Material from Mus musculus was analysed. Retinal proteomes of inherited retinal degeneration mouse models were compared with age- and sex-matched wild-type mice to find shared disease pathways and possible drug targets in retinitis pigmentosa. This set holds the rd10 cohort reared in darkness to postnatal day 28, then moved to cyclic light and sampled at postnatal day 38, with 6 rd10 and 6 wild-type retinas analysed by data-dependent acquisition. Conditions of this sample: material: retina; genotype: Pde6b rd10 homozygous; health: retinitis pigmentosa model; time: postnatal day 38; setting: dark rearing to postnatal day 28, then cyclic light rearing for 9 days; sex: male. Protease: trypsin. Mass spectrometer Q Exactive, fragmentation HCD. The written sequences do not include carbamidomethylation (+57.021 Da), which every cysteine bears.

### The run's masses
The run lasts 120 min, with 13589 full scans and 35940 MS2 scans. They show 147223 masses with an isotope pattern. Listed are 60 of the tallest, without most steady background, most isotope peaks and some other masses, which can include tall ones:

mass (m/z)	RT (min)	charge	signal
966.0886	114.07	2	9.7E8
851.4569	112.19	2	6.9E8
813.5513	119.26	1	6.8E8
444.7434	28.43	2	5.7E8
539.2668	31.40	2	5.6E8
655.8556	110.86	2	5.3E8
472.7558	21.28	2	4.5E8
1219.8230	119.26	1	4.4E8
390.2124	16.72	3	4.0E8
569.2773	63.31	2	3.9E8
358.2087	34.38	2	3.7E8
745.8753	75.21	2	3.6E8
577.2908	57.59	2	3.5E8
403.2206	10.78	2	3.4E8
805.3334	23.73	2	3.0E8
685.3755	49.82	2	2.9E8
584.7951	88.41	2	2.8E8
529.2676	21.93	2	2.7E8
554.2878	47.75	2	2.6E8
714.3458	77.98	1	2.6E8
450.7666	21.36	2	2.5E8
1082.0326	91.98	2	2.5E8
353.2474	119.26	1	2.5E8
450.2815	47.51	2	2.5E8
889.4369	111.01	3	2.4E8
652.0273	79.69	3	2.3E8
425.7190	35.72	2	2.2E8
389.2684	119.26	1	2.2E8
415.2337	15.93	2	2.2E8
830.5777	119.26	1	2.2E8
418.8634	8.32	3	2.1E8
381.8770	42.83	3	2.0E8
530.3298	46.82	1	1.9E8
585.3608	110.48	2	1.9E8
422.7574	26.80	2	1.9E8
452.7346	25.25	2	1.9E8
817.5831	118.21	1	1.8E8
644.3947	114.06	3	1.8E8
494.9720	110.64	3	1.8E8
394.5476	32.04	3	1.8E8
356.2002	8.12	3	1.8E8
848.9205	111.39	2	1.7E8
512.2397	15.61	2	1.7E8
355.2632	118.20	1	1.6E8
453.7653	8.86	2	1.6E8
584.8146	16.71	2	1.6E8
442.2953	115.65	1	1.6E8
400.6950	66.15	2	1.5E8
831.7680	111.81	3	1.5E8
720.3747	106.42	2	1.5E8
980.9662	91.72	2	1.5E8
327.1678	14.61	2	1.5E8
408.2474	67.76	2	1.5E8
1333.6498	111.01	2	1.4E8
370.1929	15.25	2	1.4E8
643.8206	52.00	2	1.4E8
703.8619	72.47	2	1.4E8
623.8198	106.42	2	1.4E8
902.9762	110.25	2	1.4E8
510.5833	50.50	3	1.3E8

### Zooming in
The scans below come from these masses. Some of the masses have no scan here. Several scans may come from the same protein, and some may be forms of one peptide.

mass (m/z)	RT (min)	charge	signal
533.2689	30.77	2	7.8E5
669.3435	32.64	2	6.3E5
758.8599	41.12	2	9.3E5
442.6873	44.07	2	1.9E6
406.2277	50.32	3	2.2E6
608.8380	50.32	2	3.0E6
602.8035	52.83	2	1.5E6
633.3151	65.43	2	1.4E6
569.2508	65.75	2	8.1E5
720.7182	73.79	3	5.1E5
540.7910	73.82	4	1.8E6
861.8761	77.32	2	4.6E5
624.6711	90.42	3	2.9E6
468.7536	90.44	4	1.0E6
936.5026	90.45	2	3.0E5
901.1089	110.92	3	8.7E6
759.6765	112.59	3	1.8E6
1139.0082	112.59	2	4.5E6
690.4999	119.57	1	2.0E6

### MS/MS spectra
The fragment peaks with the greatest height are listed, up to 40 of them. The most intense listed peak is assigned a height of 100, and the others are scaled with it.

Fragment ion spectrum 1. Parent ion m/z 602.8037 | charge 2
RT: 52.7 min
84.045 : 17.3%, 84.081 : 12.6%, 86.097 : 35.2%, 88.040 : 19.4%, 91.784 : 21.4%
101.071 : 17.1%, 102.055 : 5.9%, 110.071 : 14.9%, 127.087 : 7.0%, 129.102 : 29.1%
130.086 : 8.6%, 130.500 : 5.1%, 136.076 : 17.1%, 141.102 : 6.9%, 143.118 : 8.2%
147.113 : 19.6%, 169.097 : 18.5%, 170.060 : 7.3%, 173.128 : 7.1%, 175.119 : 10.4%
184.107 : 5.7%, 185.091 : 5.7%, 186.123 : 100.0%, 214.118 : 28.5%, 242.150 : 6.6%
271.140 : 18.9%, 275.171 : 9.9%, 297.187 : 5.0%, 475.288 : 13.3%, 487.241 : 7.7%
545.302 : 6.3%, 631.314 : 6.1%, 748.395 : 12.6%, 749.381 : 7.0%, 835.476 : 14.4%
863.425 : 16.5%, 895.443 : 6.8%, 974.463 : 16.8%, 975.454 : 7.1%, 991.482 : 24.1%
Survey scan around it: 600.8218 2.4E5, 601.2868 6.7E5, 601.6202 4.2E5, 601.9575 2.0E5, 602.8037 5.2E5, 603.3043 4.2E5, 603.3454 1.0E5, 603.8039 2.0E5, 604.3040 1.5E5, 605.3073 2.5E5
Candidates, best first:
- NVQDCLSLQK, probability 0.99
Protein: L-dopachrome tautomerase (Dct, P29812)
Fragment matches: imm Q-NH3 at 84.05 | imm K-NH3 at 84.08 | imm L/I at 86.10 | imm D at 88.04 | imm Q at 101.07 | y_1-H2O at 129.10 | y_1-NH3 at 130.09 | y_1 at 147.11 | a_2 at 186.12 | b_2 at 214.12 | int(LQ) at 242.15 | y_2 at 275.17 | y_4 at 475.29 | y_8-H2O++ at 487.24 | y_6 at 748.40 | y_7 at 863.43 | y_8-NH3 at 974.46 | y_8 at 991.48

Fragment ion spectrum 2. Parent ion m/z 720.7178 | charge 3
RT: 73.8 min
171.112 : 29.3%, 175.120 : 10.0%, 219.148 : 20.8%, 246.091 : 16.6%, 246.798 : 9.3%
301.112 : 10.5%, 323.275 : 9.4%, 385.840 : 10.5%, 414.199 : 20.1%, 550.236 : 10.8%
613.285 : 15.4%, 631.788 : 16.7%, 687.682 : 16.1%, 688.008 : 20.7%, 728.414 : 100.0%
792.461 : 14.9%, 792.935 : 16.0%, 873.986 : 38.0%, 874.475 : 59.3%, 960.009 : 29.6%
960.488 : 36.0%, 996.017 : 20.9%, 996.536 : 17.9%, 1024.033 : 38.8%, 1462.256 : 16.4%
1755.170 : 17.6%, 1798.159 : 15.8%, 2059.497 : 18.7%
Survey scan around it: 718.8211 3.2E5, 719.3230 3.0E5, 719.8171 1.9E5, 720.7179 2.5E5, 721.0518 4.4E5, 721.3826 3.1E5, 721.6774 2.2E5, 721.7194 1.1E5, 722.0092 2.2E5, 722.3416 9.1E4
Candidates, best first:
- IGAGDYQPTEQDILRTRVK, probability 0.90
Protein: Guanine nucleotide-binding protein G(o) subunit alpha (Gnao1, P18872)
Fragment matches: b_2 at 171.11 | b_5 at 414.20 | y_12++ at 728.41 | y_13++ at 792.46 | y_14++ at 873.99 | y_16++ at 960.01 | y_18++ at 1024.03

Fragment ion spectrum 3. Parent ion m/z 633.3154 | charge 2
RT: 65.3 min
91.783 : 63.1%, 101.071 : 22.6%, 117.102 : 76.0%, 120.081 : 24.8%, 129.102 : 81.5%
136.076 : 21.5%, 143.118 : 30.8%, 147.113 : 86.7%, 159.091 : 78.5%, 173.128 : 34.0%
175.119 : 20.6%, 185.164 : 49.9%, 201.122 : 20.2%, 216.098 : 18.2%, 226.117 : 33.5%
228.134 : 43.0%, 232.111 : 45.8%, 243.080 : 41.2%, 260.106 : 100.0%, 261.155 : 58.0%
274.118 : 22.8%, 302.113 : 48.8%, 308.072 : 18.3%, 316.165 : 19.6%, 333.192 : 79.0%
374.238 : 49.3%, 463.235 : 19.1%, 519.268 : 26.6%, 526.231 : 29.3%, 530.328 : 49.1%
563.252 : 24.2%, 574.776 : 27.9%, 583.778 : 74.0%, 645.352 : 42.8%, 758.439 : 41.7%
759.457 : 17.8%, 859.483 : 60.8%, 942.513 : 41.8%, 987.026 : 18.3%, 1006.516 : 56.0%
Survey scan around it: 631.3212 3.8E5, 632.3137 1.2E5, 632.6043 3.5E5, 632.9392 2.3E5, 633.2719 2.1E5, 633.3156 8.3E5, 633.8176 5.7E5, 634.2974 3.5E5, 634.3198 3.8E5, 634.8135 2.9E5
Candidates, best first:
- VCM[Oxidation]TLDGVLNK, probability 0.99
Protein: L-dopachrome tautomerase (Dct, P29812)
Fragment matches: y_1-H2O at 129.10 | y_1 at 147.11 | int(LN) at 228.13 | a_2 at 232.11 | b_2 at 260.11 | y_2 at 261.16 | int(CM[Oxidation]) at 308.07 | y_3 at 374.24 | y_5 at 530.33 | y_10-H2O++ at 574.78 | y_10++ at 583.78 | y_6 at 645.35 | y_7 at 758.44 | y_8 at 859.48 | y_9 at 1006.52

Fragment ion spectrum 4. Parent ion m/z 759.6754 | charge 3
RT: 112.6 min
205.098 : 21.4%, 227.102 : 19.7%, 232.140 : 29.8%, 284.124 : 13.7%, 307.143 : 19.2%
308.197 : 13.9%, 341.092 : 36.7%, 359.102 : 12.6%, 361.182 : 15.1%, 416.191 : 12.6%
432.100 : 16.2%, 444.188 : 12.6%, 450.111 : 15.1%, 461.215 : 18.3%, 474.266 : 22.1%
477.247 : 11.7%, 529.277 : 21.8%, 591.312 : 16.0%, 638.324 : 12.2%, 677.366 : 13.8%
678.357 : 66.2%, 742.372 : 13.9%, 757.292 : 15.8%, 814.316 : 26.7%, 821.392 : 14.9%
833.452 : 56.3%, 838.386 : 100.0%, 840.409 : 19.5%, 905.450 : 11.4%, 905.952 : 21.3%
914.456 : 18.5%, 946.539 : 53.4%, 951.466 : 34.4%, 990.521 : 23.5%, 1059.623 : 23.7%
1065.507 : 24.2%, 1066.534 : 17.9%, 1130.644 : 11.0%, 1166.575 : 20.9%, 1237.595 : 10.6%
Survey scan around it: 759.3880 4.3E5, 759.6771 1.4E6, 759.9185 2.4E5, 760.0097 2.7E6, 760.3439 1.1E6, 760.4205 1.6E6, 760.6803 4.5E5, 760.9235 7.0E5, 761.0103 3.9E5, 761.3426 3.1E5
Candidates, best first:
- ECCPPLGPEATNICGFLEGR, probability 0.99
Protein: L-dopachrome tautomerase (Dct, P29812)
Fragment matches: int(GF) at 205.10 | int(PE) at 227.10 | y_2 at 232.14 | int(GPE) at 284.12 | int(PPL) at 308.20 | y_3 at 361.18 | b_3-H2O at 432.10 | b_3 at 450.11 | y_4 at 474.27 | int(PPLGPE) at 591.31 | y_6 at 678.36 | b_6 at 757.29 | b_7 at 814.32 | y_7 at 838.39 | y_17-H2O++ at 905.45 | y_17-NH3++ at 905.95 | y_17++ at 914.46 | y_8 at 951.47 | y_9 at 1065.51 | y_10 at 1166.58 | y_11 at 1237.60

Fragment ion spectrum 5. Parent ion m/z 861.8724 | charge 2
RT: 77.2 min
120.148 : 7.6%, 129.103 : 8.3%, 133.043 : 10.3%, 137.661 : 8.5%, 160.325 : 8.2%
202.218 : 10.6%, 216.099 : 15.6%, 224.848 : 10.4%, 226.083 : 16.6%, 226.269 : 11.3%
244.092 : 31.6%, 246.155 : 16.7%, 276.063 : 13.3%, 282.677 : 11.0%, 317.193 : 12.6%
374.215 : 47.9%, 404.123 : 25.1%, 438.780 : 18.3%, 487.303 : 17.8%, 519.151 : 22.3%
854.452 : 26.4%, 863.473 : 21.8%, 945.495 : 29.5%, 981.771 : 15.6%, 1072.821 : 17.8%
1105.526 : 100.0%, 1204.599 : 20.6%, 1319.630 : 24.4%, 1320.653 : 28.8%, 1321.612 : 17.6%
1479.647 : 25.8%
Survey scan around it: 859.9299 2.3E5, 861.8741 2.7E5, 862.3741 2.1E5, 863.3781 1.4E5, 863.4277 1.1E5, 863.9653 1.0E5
Candidates, best first:
- NECDVCTDELLGAAR, probability 0.99
Protein: L-dopachrome tautomerase (Dct, P29812)
Fragment matches: imm C(cam) at 133.04 | a_2 at 216.10 | b_2-H2O at 226.08 | b_2 at 244.09 | y_2 at 246.16 | int(CD) at 276.06 | y_3 at 317.19 | y_4 at 374.22 | b_3 at 404.12 | y_5 at 487.30 | b_4 at 519.15 | y_9 at 945.50 | y_10 at 1105.53 | y_11 at 1204.60 | y_12 at 1319.63 | y_13 at 1479.65

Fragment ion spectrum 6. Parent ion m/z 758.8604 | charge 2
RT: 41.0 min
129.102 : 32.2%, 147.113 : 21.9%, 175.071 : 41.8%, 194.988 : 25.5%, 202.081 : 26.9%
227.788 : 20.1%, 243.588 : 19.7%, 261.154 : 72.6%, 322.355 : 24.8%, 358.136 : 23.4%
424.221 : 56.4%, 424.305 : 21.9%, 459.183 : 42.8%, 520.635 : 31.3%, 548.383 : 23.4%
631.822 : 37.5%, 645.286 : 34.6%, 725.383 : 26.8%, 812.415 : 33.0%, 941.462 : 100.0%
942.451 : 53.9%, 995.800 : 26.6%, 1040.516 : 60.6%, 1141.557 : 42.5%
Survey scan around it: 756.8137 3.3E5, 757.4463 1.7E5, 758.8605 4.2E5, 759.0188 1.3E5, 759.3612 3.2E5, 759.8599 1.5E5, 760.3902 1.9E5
Candidates, best first:
- SSSNTVESTSLYNK, probability 0.99
Protein: Bifunctional glutamate/proline--tRNA ligase (Eprs1, Q8CGC7)
Fragment matches: y_1-H2O at 129.10 | y_1 at 147.11 | b_2 at 175.07 | int(SN) at 202.08 | y_2 at 261.15 | b_4-H2O at 358.14 | y_3 at 424.22 | b_5-H2O at 459.18 | y_6 at 725.38 | y_7 at 812.42 | y_8 at 941.46 | y_9 at 1040.52 | y_10 at 1141.56

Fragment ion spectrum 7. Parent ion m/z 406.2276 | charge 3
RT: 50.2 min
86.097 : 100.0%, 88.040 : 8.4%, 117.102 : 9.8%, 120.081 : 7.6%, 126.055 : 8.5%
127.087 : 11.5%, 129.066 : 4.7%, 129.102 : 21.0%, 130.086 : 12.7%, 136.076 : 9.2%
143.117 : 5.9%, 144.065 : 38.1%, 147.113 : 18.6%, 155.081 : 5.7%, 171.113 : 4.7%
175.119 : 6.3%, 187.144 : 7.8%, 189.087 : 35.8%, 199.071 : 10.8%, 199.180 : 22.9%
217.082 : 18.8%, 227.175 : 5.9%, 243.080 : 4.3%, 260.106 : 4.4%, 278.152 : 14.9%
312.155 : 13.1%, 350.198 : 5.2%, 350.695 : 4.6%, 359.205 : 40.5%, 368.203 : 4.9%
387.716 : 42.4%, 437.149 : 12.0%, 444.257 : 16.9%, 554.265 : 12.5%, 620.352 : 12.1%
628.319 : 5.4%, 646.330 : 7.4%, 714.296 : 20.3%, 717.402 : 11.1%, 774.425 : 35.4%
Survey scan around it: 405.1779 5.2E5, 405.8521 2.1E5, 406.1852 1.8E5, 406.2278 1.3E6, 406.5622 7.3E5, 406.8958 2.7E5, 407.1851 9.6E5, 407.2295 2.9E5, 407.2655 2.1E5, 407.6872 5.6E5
Candidates, best first:
- DTLLGPGRPYK, probability 0.99
Protein: L-dopachrome tautomerase (Dct, P29812)
Fragment matches: imm L/I at 86.10 | a_1 at 88.04 | int(GP-CO) at 127.09 | y_1-H2O at 129.10 | y_1-NH3 at 130.09 | imm Y at 136.08 | int(LG-CO) at 143.12 | y_1 at 147.11 | int(GP) at 155.08 | int(LG) at 171.11 | a_2 at 189.09 | b_2-H2O at 199.07 | int(LL-CO) at 199.18 | b_2 at 217.08 | int(LL) at 227.18 | b_3-H2O at 312.16 | y_6-NH3++ at 350.70 | y_6++ at 359.21 | int(GPGR) at 368.20 | y_7++ at 387.72 | y_8++ at 444.26 | y_5 at 620.35 | y_6 at 717.40 | y_7 at 774.43

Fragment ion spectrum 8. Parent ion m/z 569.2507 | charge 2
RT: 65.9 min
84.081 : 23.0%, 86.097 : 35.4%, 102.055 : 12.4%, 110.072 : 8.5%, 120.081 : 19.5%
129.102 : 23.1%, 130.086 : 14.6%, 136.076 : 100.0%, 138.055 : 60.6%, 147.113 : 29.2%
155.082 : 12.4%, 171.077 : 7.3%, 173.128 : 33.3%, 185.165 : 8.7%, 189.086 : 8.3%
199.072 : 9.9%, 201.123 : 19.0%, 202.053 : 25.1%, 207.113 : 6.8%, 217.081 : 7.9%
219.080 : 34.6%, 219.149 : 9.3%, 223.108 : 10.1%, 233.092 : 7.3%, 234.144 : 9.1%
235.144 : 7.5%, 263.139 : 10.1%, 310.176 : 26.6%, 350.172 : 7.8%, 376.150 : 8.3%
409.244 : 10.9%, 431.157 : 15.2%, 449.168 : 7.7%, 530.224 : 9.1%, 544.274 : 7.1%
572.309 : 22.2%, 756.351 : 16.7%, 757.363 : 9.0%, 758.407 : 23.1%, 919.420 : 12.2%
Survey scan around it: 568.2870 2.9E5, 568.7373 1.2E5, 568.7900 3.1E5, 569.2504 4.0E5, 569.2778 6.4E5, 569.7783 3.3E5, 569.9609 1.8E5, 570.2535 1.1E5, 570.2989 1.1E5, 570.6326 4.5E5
Candidates, best first:
- AM[Oxidation]YPDYFSK, probability 0.99
Protein: NADH dehydrogenase [ubiquinone] 1 beta subcomplex subunit 9 (Ndufb9, Q9CQJ8)
Fragment matches: imm K-NH3 at 84.08 | imm F at 120.08 | y_1-H2O at 129.10 | y_1-NH3 at 130.09 | imm Y at 136.08 | y_1 at 147.11 | b_2-CH4SO at 155.08 | b_2 at 219.08 | y_2 at 234.14 | int(YPD) at 376.15 | b_5-CH4SO at 530.22 | y_4 at 544.27 | y_6 at 756.35 | y_7 at 919.42

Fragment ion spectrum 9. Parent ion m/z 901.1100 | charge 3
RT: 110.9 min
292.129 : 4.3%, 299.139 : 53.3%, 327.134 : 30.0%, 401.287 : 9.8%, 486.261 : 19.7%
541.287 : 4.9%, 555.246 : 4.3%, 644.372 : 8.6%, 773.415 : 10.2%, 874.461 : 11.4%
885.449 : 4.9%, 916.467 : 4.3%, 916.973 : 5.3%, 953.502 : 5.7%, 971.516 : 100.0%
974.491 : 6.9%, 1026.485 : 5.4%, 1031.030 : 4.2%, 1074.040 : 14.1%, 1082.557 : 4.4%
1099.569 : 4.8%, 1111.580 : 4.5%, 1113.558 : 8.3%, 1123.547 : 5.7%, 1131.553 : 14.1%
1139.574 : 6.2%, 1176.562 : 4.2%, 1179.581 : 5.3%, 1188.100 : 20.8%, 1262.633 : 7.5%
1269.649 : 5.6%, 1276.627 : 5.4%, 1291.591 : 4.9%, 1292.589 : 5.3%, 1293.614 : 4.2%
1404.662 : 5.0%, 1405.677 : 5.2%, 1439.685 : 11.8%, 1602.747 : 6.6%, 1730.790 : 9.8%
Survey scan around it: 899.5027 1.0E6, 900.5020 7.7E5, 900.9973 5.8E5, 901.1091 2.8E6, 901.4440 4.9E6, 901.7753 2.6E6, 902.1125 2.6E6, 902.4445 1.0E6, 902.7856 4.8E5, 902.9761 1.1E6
Candidates, best first:
- YYLDSLDRIGAGDYQPTEQDILR, probability 0.99
Protein: Guanine nucleotide-binding protein G(o) subunit alpha (Gnao1, P18872)
Fragment matches: int(YQ) at 292.13 | a_2 at 299.14 | b_2 at 327.13 | y_3 at 401.29 | y_8++ at 486.26 | y_9-H2O++ at 541.29 | b_4 at 555.25 | y_5 at 644.37 | y_6 at 773.42 | y_7 at 874.46 | y_16++ at 916.47 | y_16++ iso1 at 916.97 | y_8-H2O at 953.50 | y_8 at 971.52 | b_8 at 1026.49 | y_19++ at 1074.04 | y_9-NH3 at 1082.56 | y_9 at 1099.57 | a_9 at 1111.58 | y_20++ at 1131.55 | b_9 at 1139.57 | y_21++ at 1188.10 | y_10 at 1262.63 | b_13 at 1439.69 | b_14 at 1602.75 | b_15 at 1730.79

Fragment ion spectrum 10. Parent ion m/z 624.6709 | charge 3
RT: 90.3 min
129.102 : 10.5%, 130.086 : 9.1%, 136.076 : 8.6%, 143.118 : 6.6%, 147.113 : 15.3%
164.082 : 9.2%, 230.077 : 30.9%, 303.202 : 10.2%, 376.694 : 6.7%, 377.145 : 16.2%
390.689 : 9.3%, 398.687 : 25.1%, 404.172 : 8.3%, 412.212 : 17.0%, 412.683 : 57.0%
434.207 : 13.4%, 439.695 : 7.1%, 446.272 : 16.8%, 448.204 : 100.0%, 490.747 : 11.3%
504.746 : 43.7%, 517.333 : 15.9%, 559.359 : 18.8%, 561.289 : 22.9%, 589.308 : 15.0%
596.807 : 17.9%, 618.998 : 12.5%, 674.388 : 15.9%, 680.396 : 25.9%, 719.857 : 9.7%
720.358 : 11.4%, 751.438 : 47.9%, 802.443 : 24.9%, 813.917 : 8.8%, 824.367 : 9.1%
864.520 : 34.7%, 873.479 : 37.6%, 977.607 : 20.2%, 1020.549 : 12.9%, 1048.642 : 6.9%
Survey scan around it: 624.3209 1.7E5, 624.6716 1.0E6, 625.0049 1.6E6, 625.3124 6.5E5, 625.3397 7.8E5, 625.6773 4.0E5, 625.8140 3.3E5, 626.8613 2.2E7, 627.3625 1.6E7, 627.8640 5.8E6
Candidates, best first:
- N[Deamidated]GQTREHALLAYTLGVK, probability 0.90
Protein: Elongation factor 1-alpha 1 (Eef1a1, P10126) (or a close relative)
Fragment matches: y_1-H2O at 129.10 | y_1-NH3 at 130.09 | imm Y at 136.08 | y_1 at 147.11 | y_3 at 303.20 | b_7-NH3++ at 404.17 | b_7++ at 412.68 | b_8-NH3++ at 439.70 | b_8++ at 448.20 | b_9++ at 504.75 | y_5 at 517.33 | b_10++ at 561.29 | b_11++ at 596.81 | parent-NH3+++ at 619.00 | y_6 at 680.40 | b_13-H2O++ at 719.86 | b_13-NH3++ at 720.36 | y_7 at 751.44 | b_15++ at 813.92 | b_7 at 824.37 | y_8 at 864.52 | y_9 at 977.61 | y_10 at 1048.64

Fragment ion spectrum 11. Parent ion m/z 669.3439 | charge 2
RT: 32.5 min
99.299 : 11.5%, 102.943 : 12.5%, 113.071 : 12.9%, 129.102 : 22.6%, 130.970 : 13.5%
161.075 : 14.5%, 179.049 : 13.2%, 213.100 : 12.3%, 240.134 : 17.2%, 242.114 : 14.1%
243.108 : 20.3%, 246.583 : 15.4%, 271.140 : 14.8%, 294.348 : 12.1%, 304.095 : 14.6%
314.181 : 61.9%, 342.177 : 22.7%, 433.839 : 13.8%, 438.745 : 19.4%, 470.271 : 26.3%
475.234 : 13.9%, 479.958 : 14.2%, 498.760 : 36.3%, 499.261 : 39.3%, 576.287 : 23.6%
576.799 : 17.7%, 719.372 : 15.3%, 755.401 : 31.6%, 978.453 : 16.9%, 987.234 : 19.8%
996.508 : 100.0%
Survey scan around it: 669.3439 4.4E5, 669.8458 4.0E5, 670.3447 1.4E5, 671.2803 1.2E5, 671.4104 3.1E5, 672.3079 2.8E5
Candidates, best first:
- GGVGAPGSPSTPPTR, probability 0.90
Protein: Protein phosphatase 1H (Ppm1h, Q3UYC0)
Fragment matches: int(PGS) at 242.11 | b_4 at 271.14 | a_5 at 314.18 | b_5 at 342.18 | y_4 at 470.27 | y_10++ at 498.76 | y_10++ iso1 at 499.26 | y_7 at 755.40 | y_10 at 996.51

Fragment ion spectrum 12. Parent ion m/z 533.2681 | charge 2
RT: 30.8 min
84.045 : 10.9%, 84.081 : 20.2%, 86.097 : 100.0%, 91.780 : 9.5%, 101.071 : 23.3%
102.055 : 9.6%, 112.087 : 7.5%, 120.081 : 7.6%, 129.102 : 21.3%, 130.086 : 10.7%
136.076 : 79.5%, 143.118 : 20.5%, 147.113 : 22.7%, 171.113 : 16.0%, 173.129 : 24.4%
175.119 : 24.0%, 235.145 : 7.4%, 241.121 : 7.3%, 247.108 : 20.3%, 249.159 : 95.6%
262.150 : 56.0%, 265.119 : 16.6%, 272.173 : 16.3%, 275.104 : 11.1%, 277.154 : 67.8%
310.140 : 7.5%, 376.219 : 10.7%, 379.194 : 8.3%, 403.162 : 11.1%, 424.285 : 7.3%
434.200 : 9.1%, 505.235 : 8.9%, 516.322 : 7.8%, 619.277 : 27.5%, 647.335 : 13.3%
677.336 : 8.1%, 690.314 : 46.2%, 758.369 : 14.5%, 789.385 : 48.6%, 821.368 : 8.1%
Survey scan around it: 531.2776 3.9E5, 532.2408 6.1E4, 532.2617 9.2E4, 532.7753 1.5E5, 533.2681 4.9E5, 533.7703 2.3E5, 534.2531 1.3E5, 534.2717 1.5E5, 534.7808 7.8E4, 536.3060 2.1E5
Candidates, best first:
- LYVANAGDSR, probability 0.99
Protein: Protein phosphatase 1H (Ppm1h, Q3UYC0) (or a close relative)
Fragment matches: imm L/I at 86.10 | imm R-NH3 at 112.09 | imm Y at 136.08 | int(VA-CO) at 143.12 | int(VA) at 171.11 | y_1 at 175.12 | a_2 at 249.16 | y_2 at 262.15 | b_2 at 277.15 | y_6++ at 310.14 | b_3 at 376.22 | y_4 at 434.20 | y_5 at 505.24 | y_6 at 619.28 | y_7 at 690.31 | y_8 at 789.39

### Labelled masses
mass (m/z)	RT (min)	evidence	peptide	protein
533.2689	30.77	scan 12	LYVANAGDSR	Ppm1h (or a close relative)
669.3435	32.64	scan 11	GGVGAPGSPSTPPTR	Ppm1h
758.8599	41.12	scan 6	SSSNTVESTSLYNK	Eprs1
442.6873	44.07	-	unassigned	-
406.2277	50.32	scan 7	DTLLGPGRPYK	Dct
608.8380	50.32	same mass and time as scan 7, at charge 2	DTLLGPGRPYK	Dct
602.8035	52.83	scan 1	NVQDCLSLQK	Dct
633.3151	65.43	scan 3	VCM[Oxidation]TLDGVLNK	Dct
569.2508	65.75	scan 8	AM[Oxidation]YPDYFSK	Ndufb9
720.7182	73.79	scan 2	IGAGDYQPTEQDILRTRVK	Gnao1
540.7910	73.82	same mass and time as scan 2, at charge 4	IGAGDYQPTEQDILRTRVK	Gnao1
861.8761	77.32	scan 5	NECDVCTDELLGAAR	Dct
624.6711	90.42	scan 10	N[Deamidated]GQTREHALLAYTLGVK	Eef1a1 (or a close relative)
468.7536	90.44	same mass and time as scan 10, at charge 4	N[Deamidated]GQTREHALLAYTLGVK	Eef1a1 (or a close relative)
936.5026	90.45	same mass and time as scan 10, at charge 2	N[Deamidated]GQTREHALLAYTLGVK	Eef1a1 (or a close relative)
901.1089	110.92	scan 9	YYLDSLDRIGAGDYQPTEQDILR	Gnao1
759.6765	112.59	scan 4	ECCPPLGPEATNICGFLEGR	Dct
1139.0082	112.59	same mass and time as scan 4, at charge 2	ECCPPLGPEATNICGFLEGR	Dct
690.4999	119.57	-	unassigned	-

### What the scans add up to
- Scans 1, 3, 4, 5 and 7: 5 peptides of L-dopachrome tautomerase (Dct, P29812). These scans cover residues 28-58, 195-205, 252-266 and 324-333 of its 517 residues.
- Scans 2 and 9: 2 peptides of Guanine nucleotide-binding protein G(o) subunit alpha (Gnao1, P18872). These scans cover residues 155-181 of its 354 residues.
- Scans 11 and 12: 2 peptides of Protein phosphatase 1H (Ppm1h, Q3UYC0). These scans cover residues 213-227 and 280-289 of its 513 residues. 1 of the peptides could also come from a close relative.